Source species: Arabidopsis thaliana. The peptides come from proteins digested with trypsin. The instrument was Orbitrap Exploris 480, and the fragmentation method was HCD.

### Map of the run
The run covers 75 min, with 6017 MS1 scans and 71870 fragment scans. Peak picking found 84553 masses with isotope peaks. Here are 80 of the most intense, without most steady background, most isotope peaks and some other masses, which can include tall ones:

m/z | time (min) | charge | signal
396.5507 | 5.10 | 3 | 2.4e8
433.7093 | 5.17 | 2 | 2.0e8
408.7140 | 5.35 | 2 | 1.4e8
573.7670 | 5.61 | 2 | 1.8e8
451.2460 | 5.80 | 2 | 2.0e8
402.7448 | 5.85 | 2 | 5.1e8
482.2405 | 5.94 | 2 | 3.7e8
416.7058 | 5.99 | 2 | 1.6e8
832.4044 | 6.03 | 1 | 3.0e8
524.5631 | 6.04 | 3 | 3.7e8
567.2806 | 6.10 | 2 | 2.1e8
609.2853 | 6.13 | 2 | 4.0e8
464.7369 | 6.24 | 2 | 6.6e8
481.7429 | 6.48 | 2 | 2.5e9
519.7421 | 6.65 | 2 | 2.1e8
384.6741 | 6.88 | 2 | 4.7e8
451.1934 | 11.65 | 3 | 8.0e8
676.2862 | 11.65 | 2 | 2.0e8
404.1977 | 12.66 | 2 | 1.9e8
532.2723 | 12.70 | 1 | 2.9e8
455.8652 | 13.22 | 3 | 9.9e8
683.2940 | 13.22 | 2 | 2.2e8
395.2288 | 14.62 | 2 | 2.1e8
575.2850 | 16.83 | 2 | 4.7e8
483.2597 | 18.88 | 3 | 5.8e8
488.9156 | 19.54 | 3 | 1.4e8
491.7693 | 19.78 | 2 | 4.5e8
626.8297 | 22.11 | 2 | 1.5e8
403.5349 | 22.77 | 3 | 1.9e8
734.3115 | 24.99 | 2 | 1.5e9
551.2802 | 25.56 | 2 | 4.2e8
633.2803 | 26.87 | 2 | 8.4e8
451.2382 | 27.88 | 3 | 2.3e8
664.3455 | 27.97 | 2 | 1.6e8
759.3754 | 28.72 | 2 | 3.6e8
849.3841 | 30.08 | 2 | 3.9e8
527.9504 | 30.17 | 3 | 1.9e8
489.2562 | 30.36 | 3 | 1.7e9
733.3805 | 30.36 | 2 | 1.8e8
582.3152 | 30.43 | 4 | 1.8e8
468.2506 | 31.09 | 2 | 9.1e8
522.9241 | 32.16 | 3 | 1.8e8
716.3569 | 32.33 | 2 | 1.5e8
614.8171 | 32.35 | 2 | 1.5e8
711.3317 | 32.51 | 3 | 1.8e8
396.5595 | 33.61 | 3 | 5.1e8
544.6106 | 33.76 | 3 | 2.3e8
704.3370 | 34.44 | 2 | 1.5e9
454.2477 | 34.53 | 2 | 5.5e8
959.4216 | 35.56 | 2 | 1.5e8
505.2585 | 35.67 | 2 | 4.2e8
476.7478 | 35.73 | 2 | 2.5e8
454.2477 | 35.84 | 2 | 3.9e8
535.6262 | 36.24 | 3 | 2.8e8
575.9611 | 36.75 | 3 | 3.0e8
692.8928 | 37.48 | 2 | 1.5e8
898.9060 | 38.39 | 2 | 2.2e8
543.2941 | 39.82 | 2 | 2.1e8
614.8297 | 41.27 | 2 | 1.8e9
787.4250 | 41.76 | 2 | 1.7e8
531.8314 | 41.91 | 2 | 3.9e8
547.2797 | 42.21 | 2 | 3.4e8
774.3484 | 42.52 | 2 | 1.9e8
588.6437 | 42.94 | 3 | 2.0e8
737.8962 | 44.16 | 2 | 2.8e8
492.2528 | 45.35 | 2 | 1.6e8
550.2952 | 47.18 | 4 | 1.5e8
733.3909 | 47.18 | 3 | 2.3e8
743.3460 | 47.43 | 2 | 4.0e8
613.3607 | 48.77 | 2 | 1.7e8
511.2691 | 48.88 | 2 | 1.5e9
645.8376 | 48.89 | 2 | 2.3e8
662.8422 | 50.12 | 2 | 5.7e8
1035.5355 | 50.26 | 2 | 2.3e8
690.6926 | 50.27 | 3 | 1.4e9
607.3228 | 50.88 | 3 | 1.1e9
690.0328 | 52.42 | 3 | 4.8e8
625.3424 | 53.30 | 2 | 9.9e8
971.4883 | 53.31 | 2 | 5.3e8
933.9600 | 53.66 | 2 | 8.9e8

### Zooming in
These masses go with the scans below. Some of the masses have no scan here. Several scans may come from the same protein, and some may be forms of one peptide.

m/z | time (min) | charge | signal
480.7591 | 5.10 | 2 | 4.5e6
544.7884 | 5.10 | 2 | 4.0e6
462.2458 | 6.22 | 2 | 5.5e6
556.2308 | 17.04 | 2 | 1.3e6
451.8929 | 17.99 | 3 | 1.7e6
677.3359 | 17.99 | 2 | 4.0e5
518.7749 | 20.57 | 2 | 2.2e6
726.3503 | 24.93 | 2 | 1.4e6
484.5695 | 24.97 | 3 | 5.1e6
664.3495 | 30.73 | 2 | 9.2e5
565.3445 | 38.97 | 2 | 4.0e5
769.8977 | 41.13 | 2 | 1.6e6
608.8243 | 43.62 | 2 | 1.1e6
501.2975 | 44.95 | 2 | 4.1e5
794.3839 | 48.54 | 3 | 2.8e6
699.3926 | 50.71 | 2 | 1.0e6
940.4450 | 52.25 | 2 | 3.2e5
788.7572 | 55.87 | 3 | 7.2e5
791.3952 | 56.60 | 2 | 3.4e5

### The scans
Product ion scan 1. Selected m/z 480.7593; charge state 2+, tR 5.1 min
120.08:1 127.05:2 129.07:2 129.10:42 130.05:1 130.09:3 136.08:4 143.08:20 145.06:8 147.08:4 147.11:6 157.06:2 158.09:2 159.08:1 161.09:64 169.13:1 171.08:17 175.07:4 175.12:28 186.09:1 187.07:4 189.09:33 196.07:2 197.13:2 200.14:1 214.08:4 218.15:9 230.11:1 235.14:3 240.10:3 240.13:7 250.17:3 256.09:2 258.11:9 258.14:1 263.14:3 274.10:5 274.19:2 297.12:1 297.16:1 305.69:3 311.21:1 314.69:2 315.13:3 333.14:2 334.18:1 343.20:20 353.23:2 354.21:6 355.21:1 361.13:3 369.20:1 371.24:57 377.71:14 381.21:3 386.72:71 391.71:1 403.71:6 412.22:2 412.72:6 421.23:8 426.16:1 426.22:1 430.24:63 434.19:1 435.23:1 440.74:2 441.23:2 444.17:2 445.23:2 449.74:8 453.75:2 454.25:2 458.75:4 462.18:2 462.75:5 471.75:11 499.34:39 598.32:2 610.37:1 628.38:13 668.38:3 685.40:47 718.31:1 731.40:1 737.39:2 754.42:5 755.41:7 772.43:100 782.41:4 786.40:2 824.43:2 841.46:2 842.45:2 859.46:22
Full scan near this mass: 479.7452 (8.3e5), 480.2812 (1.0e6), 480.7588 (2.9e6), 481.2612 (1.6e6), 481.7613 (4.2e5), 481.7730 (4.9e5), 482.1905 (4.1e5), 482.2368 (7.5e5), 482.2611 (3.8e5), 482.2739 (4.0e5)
Annotated peaks:
772.43 y7
386.72 y7^2
161.09 a2
430.24 y8^2
371.24 y3
685.40 y6
499.34 y4
189.09 b2
175.12 y1
859.46 y8
343.20 y6^2
171.08 b2-18
377.71 y7-18^2
628.38 y5
471.75 precursor-18^2
258.11 b3-18
421.23 y8-18^2
145.06 internal-SG
755.41 y7-17
240.13 internal-EK-18
354.21 y3-17
754.42 y7-18
274.10 internal-SGE
147.08 internal-SS-28
187.07 internal-GE
175.07 internal-SS
315.13 b4-18
250.17 y4^2
361.13 internal-SSGE
305.69 y5-18^2
668.38 y6-17
127.05 internal-SG-18
444.17 b5-18
333.14 b4
157.06 internal-SS-18
256.09 internal-SGE-18
462.18 b5
158.09 y1-17
274.19 y2
314.69 y5^2
197.13 internal-PV
786.40 b8
841.46 y8-18
353.23 y3-18
159.08 internal-GE-28
169.13 internal-PV-28
258.14 internal-EK
610.37 y5-18
434.19 a5
Shortlist:
1. TSSGEKPVR: confident, 99%

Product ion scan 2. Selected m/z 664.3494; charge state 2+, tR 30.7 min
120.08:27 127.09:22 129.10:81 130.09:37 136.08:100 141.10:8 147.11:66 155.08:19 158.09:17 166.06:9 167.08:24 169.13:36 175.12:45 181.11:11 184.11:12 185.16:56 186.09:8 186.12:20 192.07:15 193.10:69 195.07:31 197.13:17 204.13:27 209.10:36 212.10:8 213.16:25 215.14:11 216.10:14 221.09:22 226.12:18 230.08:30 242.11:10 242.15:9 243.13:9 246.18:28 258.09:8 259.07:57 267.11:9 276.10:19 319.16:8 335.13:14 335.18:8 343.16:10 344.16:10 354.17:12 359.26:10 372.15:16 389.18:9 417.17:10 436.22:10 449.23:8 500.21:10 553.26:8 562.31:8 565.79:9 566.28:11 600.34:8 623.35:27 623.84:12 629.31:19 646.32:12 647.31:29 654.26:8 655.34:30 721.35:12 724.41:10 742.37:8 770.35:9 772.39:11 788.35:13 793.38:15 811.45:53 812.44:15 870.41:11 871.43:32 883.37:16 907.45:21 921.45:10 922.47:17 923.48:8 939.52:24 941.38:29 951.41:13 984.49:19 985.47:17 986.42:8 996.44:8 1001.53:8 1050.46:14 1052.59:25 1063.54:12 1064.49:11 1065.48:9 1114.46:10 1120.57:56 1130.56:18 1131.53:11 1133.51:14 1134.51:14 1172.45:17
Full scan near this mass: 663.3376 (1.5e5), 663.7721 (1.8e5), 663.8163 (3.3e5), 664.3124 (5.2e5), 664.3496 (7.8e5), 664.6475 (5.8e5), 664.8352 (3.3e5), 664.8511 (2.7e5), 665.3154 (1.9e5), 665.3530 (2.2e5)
Annotated peaks:
136.08 imm(Y)
129.10 y1-18
147.11 y1
259.07 b2-17
811.45 y7
130.09 y1-17
655.34 precursor-18^2
246.18 y2
1052.59 y9
939.52 y8
276.10 b2
922.47 y8-17
372.15 b3-17
951.41 b8-18
788.35 b7-18
1064.49 b9-18
500.21 b4-17
724.41 y6
359.26 y3
389.18 b3
1065.48 b9-17
258.09 b2-18
212.10 b2-64
742.37 b7-64
Shortlist:
1. QM[Oxidation]LQSTTYIVK: confident, 99%
Likely interfering peptide: GYNAPQQVHITQGDYDGK, charge 3, m/z 664.31; its peaks: y2 204.13, b2 221.09, y3 319.16, b3 335.13, y8 883.37, y10 1133.51

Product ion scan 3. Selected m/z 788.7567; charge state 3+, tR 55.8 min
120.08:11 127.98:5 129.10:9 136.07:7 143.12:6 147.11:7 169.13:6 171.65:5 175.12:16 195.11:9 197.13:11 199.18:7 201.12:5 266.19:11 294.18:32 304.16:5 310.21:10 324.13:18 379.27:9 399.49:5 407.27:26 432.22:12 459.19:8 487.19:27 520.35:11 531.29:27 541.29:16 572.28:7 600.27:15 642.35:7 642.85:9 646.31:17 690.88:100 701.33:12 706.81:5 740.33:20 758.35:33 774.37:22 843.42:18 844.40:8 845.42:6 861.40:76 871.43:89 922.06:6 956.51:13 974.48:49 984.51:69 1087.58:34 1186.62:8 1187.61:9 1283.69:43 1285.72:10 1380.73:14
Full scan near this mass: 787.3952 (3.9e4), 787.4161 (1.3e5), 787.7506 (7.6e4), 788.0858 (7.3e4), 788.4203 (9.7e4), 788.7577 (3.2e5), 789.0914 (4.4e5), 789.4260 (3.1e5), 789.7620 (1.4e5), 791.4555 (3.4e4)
Annotated peaks:
690.88 y12^2
871.43 b8
861.40 y7
984.51 b9
974.48 y8
1283.69 y11
1087.58 y9
758.35 b7
294.18 internal-PPV
487.19 b4
531.29 y4
407.27 internal-LPPV
774.37 y6
740.33 b7-18
324.13 b3
646.31 y5
541.29 b10^2
175.12 y1
600.27 b5
1380.73 y12
432.22 y3
701.33 b6
197.13 internal-PV
520.35 internal-PPVIL
310.21 internal-PVI
195.11 internal-PP
1187.61 y10 M+1
1186.62 y10
572.28 a5
136.07 imm(Y)
642.35 y11^2
169.13 internal-PV-28
201.12 internal-LS
304.16 y2
Shortlist:
1. DAHYLTGLLPPVILSQDVQER: confident, 99%

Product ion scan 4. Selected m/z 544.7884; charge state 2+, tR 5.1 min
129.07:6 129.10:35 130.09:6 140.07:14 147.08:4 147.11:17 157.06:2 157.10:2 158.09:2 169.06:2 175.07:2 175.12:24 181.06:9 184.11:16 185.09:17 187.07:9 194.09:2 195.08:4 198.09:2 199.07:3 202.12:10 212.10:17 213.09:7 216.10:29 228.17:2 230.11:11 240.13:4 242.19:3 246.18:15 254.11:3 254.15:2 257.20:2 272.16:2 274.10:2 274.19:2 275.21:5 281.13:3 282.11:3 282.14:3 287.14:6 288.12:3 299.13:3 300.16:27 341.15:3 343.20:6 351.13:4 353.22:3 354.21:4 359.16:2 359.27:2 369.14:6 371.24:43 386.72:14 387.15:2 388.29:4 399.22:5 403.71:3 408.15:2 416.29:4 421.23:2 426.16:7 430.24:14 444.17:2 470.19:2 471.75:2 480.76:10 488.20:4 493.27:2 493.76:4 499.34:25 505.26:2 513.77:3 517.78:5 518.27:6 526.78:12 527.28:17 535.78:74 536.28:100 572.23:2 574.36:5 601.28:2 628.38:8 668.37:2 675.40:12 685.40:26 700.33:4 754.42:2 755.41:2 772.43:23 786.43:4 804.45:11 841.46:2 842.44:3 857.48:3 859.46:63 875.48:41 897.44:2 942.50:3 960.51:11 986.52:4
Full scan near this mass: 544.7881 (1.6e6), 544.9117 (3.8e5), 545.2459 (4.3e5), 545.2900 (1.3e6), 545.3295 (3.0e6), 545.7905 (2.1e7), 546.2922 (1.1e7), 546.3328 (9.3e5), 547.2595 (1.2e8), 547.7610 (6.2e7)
Compared with scan 1, this peptide measures about 128.06 Da heavier. The peaks in common include scan 1's y4, y5, y6, y6^2, y7, y7^2, y8 and y8^2.
Annotated peaks:
536.28 precursor-17^2
535.78 precursor-18^2
859.46 y8
371.24 y3
685.40 y6
499.34 y4
175.12 y1
772.43 y7
212.10 b2-18
430.24 y8^2
386.72 y7^2
960.51 y9
230.11 b2
480.76 y9^2
202.12 a2
187.07 internal-GE
628.38 y5
213.09 b2-17
343.20 y6^2
147.08 internal-SS-28
354.21 y3-17
700.33 b7-18
299.13 b3-18
842.44 y8-17
942.50 y9-18
421.23 y8-18^2
841.46 y8-18
157.06 internal-SS-18
274.19 y2
158.09 y1-17
897.44 b9-17
175.07 internal-SS
274.10 internal-SGE
169.06 internal-GE-18
668.37 y6-17
444.17 b5-17
754.42 y7-18
471.75 y9-18^2
387.15 b4-17
Shortlist:
1. QTSSGEKPVR: confident, 99%

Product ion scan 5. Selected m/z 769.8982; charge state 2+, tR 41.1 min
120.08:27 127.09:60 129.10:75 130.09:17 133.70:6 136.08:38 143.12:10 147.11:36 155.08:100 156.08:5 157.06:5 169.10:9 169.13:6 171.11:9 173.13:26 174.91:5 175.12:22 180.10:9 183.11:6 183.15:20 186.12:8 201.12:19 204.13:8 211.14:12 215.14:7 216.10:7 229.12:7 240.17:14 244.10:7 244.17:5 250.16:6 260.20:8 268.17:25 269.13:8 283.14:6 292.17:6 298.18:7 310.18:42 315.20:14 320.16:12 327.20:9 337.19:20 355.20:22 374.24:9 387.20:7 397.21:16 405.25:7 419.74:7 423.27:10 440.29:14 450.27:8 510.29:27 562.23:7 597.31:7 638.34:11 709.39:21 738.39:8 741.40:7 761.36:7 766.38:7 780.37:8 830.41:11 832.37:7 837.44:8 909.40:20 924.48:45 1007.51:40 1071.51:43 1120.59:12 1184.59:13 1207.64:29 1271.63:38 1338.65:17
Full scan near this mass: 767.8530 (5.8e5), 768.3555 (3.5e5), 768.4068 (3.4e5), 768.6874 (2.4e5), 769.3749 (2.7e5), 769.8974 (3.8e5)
Annotated peaks:
155.08 b2
129.10 y1-18
127.09 a2
924.48 y8
1071.51 y9
310.18 y2
1007.51 y9-64
1271.63 y11
136.08 imm(Y)
147.11 y1
1207.64 y11-64
510.29 y4
173.13 internal-LS-28
268.17 b3
355.20 b4
709.39 y6
183.15 internal-PL-28
337.19 b4-18
201.12 internal-LS
130.09 y1-17
240.17 a3
1184.59 y10
211.14 internal-PL
1120.59 y10-64
638.34 y5
830.41 b8
423.27 y3
327.20 a4
450.27 b5-18
837.44 y7
298.18 internal-PLS
216.10 internal-SQ
405.25 y3-18
597.31 b6-18
741.40 y13^2
292.17 y2-18
250.16 b3-18
183.11 internal-LS-18
156.08 b2 M+1
Shortlist:
1. GPLSLM[Oxidation]SQAQSIYK: confident, 99%

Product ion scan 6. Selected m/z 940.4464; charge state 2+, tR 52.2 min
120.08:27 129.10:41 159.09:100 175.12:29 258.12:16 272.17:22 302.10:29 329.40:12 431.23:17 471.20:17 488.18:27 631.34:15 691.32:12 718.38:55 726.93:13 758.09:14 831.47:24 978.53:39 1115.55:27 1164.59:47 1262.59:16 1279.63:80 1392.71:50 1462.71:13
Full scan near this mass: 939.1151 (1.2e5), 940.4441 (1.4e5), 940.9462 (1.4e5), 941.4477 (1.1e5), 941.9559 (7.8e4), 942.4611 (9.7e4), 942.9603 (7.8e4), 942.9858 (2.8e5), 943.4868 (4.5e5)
Annotated peaks:
159.09 imm(W)
1279.63 y11
718.38 y6
1392.71 y12
1164.59 y10
978.53 y8
175.12 y1
302.10 b3
488.18 b4
120.08 imm(F)
831.47 y7
431.23 y3
1262.59 y11-17
Shortlist:
1. DDAWLDGEFISTVQQR: confident, 99%

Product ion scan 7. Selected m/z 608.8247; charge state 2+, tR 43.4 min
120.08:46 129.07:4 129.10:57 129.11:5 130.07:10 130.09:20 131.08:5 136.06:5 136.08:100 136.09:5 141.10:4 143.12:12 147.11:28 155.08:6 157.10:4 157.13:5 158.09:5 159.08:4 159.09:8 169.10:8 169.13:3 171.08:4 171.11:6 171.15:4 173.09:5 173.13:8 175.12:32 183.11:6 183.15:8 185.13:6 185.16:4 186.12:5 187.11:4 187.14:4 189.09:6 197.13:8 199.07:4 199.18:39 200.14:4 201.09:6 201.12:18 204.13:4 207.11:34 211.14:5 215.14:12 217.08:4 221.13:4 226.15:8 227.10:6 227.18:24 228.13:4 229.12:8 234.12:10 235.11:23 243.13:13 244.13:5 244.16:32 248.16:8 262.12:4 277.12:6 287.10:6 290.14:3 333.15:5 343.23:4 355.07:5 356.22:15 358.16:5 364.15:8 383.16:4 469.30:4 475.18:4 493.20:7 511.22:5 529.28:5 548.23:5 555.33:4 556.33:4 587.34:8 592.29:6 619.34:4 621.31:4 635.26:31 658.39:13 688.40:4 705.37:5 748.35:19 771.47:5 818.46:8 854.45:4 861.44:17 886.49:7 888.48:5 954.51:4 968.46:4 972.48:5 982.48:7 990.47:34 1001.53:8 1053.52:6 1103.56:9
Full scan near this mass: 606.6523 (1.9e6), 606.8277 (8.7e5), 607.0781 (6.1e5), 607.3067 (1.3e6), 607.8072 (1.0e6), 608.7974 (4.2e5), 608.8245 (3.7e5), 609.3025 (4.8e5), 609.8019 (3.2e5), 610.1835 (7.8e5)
Annotated peaks:
199.18 a2
990.47 y8
175.12 y1
635.26 y5
227.18 b2
748.35 y6
861.44 y7
356.22 b3
1103.56 y9
158.09 y1-17
548.23 y4
129.11 imm(R)
469.30 b4
290.14 y2
Shortlist:
1. LLELISEEDR: confident, 99%
Likely interfering peptide: YAESFEFVPK, charge 2, m/z 608.80; its peaks: y1 147.11, b2 235.11, y2 244.16, y3 343.23, b3 364.15, y5 619.34, y8 982.48, y9 1053.52

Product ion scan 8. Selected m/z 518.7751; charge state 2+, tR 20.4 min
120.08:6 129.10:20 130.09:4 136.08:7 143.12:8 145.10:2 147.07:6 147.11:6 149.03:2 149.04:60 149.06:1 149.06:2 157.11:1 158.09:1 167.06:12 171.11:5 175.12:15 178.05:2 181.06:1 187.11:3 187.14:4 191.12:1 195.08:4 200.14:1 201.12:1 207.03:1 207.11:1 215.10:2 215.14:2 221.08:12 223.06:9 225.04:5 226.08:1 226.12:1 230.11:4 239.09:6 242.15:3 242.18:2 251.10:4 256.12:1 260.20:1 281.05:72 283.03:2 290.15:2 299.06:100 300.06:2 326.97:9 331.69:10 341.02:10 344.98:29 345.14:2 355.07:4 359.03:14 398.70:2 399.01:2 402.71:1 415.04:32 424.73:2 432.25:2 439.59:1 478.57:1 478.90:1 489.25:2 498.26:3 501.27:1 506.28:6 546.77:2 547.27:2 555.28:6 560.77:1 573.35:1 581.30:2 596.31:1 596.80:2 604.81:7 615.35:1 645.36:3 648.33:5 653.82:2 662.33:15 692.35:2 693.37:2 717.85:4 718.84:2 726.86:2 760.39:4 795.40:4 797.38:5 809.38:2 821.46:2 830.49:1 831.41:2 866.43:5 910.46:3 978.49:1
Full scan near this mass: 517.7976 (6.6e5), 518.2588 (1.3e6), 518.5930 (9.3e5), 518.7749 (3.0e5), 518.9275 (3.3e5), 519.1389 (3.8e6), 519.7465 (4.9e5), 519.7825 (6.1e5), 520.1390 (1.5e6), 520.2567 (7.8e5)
Annotated peaks:
175.12 y1
143.12 a2
120.08 imm(F)
171.11 b2
648.33 y5
866.43 y7
795.40 y6
242.15 b3
547.27 y4
432.25 y3
158.09 y1-17
157.11 y1-18
Shortlist:
1. GLAFTDKER: fairly confident, 90%

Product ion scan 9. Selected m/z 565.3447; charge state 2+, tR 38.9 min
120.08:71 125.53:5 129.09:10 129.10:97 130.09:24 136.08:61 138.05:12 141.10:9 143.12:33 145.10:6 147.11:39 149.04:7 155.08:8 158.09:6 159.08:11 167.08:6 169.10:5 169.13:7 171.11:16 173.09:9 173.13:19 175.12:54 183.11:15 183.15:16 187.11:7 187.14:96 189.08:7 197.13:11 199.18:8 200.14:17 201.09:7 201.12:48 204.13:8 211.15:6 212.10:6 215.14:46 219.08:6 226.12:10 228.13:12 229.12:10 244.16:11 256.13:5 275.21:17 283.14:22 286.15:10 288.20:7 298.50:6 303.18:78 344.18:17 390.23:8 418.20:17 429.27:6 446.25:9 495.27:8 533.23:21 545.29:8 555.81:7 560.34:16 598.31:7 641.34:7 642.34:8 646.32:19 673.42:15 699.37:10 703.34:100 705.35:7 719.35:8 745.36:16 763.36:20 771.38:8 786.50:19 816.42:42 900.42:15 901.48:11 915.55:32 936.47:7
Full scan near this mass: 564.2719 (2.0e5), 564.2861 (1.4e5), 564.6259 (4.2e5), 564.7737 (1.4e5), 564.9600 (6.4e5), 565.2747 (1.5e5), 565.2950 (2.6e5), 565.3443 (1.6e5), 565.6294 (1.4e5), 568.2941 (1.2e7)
Annotated peaks:
129.10 y1-18
187.14 a2
215.14 b2
147.11 y1
915.55 y8
130.09 y1-17
786.50 y7
344.18 b3
275.21 y2
560.34 y5
673.42 y6
197.13 b2-18
390.23 y3
Shortlist:
1. TLEILGIDKK: confident, 99%

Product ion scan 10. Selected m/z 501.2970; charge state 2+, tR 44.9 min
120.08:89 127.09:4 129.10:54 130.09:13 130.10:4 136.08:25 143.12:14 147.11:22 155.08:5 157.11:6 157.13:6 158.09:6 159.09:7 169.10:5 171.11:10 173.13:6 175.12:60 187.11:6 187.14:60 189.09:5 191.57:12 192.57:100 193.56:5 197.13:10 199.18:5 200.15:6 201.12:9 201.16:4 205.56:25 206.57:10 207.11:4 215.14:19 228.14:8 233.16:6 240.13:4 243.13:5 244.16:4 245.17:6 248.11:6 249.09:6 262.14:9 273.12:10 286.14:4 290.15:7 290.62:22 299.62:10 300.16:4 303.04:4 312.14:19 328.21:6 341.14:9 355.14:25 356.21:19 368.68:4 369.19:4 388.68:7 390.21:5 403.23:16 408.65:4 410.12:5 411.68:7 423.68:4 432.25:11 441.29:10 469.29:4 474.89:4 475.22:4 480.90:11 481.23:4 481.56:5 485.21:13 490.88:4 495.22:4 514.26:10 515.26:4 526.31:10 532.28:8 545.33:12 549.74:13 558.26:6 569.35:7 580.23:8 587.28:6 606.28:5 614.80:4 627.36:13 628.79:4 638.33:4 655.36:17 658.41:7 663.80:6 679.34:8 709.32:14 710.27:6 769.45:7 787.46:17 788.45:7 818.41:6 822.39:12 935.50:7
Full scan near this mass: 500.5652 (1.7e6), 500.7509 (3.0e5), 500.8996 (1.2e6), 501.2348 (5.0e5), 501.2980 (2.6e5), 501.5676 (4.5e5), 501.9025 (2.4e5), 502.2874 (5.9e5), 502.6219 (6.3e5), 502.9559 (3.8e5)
Compared with scan 9, this peptide measures about 128.10 Da lighter. Recurring here: scan 9's b2 and y1. Moved by the same mass: that scan's y3 to 262.14 (y2 here), y5 to 432.25 (y4 here), y6 to 545.33 (y5 here), y7 to 658.41 (y6 here), y8 to 787.46 (y7 here).
Annotated peaks:
187.14 a2
129.10 y1-18
147.11 y1
215.14 b2
787.46 y7
627.36 b6
130.09 y1-17
545.33 y5
432.25 y4
197.13 b2-18
262.14 y2
658.41 y6
769.45 y7-18
Shortlist:
1. TLEILGIDK: confident, 99%

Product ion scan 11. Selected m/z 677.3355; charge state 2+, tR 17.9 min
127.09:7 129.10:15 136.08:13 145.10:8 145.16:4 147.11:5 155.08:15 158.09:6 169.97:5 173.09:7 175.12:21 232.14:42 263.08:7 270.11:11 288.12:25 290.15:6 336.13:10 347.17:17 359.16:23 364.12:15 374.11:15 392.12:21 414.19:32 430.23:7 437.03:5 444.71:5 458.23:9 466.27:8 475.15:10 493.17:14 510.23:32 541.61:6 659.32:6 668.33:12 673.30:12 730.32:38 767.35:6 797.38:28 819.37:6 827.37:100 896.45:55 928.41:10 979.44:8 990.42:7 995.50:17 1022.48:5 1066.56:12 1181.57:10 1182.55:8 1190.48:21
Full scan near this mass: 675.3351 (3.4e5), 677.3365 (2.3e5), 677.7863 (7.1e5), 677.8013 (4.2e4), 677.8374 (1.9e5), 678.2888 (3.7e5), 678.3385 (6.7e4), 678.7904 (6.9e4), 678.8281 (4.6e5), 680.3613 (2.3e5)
Annotated peaks:
896.45 y7
797.38 y6
288.12 b3
359.16 b4
175.12 y1
995.50 y8
155.08 b2-18
136.08 imm(Y)
1066.56 y9
668.33 y5
270.11 b3-18
1181.57 y10
458.23 b5
145.10 a2
466.27 y3
173.09 b2
430.23 a5
158.09 y1-17
Shortlist:
1. ATDAVVESDYKR: confident, 99%

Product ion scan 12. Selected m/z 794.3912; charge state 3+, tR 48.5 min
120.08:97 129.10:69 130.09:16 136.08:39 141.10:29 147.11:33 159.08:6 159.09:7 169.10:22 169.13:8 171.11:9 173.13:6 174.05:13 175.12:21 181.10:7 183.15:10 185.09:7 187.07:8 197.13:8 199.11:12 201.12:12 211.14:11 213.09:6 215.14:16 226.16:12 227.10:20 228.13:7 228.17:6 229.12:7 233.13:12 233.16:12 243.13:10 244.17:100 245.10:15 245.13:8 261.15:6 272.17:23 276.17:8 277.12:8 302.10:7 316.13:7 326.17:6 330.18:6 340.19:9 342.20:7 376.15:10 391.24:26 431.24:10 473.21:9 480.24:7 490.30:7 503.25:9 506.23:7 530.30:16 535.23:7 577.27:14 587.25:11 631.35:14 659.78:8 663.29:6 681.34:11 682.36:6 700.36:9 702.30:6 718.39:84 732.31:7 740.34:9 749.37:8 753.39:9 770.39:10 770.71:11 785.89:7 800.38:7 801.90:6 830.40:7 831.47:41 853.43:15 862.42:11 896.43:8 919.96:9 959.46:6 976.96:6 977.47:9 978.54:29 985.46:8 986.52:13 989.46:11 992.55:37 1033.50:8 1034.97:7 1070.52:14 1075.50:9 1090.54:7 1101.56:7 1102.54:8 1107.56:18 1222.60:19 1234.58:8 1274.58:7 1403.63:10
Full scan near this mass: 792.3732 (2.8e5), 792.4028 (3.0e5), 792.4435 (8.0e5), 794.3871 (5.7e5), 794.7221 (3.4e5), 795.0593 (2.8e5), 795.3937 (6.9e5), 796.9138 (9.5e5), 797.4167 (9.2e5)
Against scan 6, this peptide measures about 501.27 Da heavier. Recurring here: scan 6's y1, y3, y6, y7 and y8. Shifted by that mass: that scan's b4 to 989.46 (b8 here).
Annotated peaks:
120.08 imm(F)
718.39 y6
831.47 y7
978.54 y8
175.12 y1
215.14 a2
530.30 y4
631.35 y5
989.46 b8
431.24 y3
1403.63 b12
243.13 b2
700.36 b6
1102.54 b9
1090.54 y9-17
1274.58 b11
159.09 imm(W)
342.20 b3
302.10 internal-DDA
Shortlist:
1. ELVKDDAW[Dioxidation]LDGEFISTVQQR: fairly confident, 85%

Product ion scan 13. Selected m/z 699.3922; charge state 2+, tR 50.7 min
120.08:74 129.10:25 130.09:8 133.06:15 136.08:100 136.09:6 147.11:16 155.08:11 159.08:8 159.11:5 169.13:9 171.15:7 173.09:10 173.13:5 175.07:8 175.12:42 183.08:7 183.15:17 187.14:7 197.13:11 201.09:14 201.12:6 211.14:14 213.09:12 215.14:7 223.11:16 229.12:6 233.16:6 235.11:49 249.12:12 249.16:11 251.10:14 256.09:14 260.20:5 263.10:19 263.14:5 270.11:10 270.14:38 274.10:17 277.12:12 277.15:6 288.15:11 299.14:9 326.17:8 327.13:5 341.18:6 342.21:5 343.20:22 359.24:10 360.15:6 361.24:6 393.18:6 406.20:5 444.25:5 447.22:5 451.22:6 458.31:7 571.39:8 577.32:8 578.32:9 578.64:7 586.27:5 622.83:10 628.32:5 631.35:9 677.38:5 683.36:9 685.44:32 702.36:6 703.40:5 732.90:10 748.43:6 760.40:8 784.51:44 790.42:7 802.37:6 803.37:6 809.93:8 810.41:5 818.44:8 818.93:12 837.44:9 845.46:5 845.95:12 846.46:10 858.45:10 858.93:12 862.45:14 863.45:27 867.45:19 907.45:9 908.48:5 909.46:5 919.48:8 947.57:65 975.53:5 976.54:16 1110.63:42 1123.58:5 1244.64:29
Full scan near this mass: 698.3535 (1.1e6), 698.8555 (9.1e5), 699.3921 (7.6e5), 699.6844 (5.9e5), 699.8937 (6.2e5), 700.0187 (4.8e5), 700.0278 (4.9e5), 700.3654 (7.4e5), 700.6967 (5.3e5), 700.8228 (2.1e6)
Annotated peaks:
136.08 imm(Y)
947.57 y8
784.51 y7
175.12 y1
1110.63 y9
270.14 b3-18
685.44 y6
288.15 b3
359.24 y3
571.39 y5
175.07 b2
458.31 y4
451.22 b4
342.21 y3-17
Shortlist:
1. SSLYYVNLVAIR: confident, 99%
Likely interfering peptide: ASDFLDAVSETIK, charge 2, m/z 698.35; its peaks: y1 147.11, b2 159.08, y2 260.20, b3 274.10, y3 361.24, y5 577.32, y8 862.45, y9 975.53

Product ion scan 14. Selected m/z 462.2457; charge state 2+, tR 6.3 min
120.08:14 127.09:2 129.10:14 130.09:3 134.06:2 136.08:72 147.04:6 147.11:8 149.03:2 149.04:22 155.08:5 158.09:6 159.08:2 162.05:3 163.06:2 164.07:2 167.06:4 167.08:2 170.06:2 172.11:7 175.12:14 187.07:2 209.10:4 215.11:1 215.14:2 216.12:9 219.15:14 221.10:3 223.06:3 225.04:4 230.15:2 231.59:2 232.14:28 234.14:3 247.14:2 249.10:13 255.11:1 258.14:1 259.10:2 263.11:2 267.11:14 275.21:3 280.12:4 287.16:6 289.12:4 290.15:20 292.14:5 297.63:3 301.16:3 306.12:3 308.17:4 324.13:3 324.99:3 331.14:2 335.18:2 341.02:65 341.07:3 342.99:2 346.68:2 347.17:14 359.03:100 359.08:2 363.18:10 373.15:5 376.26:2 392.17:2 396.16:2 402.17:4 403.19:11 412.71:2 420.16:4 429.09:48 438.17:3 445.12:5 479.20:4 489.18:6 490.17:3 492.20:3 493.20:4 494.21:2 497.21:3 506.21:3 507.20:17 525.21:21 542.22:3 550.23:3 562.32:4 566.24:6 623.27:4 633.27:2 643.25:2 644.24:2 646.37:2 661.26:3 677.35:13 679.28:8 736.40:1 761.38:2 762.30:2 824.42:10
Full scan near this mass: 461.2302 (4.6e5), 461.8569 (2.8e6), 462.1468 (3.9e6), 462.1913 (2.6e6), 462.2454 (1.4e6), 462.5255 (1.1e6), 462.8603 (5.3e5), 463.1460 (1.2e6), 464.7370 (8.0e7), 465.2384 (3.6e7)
Annotated peaks:
129.10 y1-18
120.08 imm(F)
219.15 a2
677.35 y6
824.42 y7
147.11 y1
562.32 y5
275.21 y2
130.09 y1-17
247.14 b2
412.71 y7^2
376.26 y3
Shortlist:
1. VFDADTKK: fairly confident, 90%

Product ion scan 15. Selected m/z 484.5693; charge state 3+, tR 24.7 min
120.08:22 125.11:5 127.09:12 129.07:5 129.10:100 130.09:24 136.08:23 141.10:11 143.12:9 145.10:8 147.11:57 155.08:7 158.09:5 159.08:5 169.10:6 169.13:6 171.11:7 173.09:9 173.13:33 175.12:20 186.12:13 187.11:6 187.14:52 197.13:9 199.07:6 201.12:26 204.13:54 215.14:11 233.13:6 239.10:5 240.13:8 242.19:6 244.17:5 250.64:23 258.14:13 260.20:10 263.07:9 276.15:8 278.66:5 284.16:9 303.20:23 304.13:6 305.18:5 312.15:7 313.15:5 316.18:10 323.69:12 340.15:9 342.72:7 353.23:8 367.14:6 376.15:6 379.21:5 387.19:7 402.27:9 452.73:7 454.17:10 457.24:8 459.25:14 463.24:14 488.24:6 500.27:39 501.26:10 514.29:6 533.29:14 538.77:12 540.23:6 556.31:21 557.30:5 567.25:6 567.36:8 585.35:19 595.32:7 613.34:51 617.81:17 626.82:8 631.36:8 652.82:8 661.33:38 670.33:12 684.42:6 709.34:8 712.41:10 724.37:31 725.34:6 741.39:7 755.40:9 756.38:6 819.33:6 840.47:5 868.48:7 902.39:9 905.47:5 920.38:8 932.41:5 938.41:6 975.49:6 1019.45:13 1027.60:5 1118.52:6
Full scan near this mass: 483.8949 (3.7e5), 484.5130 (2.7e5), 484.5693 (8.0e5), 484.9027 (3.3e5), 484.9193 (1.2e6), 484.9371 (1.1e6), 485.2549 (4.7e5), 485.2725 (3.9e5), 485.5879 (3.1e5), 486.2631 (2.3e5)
Annotated peaks:
129.10 y1-18
147.11 y1
130.09 y1-17
463.24 precursor-64^3
533.29 y4
258.14 y2-18
538.77 y9^2
323.69 y5^2
263.07 b2
652.82 y11^2
276.15 y2
312.15 b3-64
452.73 y7^2
387.19 y3-18
595.32 y10^2
488.24 y8^2
199.07 b2-64
975.49 y8
376.15 b3
379.21 y6-18^2
Shortlist:
1. M[Oxidation]DLTAEELKEEK: fairly confident, 90%
Likely interfering peptide: RPVM[Oxidation]IVQGPPGTGK, charge 3, m/z 484.94; its peaks: y2 204.13, y3 305.18, b3 353.23, y5 459.25, b4 500.27, y6 556.31, b5 613.34, b6 712.41, b7 840.47

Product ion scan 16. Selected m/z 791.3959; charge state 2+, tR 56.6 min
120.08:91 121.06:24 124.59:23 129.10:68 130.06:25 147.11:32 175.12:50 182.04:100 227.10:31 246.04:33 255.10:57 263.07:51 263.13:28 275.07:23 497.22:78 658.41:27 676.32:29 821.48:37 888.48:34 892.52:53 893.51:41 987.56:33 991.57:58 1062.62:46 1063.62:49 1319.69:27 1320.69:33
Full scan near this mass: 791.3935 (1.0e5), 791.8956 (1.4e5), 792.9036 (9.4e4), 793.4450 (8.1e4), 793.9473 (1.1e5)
Annotated peaks:
129.10 y1-18
991.57 y9
892.52 y8
263.07 b2
1063.62 y10 M+1
1062.62 y10
821.48 y7
1320.69 y13 M+1
147.11 y1
1319.69 y13
658.41 y6
Shortlist:
1. DM[Oxidation]EGAAVAYVADLLK: confident, 99%

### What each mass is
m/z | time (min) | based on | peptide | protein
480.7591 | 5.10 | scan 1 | TSSGEKPVR | MDH1
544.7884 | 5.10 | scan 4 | QTSSGEKPVR | MDH1
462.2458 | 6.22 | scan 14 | VFDADTKK | RPN5A
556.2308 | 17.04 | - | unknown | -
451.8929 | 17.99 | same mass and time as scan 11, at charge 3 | ATDAVVESDYKR | FRO1
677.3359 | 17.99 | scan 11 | ATDAVVESDYKR | FRO1
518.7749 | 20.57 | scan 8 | GLAFTDKER | NADP-ME2 (or a close relative)
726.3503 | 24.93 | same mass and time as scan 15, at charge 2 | M[Oxidation]DLTAEELKEEK | MDH1 (or a close relative)
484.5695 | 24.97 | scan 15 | M[Oxidation]DLTAEELKEEK | MDH1 (or a close relative)
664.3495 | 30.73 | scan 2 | QM[Oxidation]LQSTTYIVK | MOJ9.20
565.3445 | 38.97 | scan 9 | TLEILGIDKK | RPN2
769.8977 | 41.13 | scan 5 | GPLSLM[Oxidation]SQAQSIYK | MOJ9.20
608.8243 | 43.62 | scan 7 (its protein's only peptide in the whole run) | LLELISEEDR | PAP11 (rests on one peptide)
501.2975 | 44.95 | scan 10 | TLEILGIDK | RPN2
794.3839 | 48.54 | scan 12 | ELVKDDAW[Dioxidation]LDGEFISTVQQR | MDH1
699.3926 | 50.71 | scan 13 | SSLYYVNLVAIR | MOJ9.20
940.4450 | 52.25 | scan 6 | DDAWLDGEFISTVQQR | MDH1
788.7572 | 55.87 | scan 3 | DAHYLTGLLPPVILSQDVQER | NADP-ME2
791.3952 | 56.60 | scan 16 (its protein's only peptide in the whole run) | DM[Oxidation]EGAAVAYVADLLK | MTN1 (rests on one peptide)

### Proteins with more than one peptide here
- Scans 1, 4, 6, 12 and 15: 5 peptides of Malate dehydrogenase 1, cytoplasmic (MDH1, P93819). These scans cover residues 202-231 and 313-324 of its 332 residues. 1 of the peptides could also come from a close relative.
- Scans 2, 5 and 13: 3 peptides of Eukaryotic aspartyl protease family protein (MOJ9.20, F4K5B9). These scans cover residues 108-118, 242-255 and 297-308 of its 455 residues.
- Scans 3 and 8: 2 peptides of NADP-dependent malic enzyme 2 (NADP-ME2, Q9LYG3). These scans cover residues 61-90 of its 588 residues. 1 of the peptides could also come from a close relative.
- Scans 9 and 10: 2 peptides of Dolichyl-diphosphooligosaccharide--protein glycosyltransferase subunit 2 (RPN2, Q93Z16). These scans cover residues 59-68 of its 691 residues.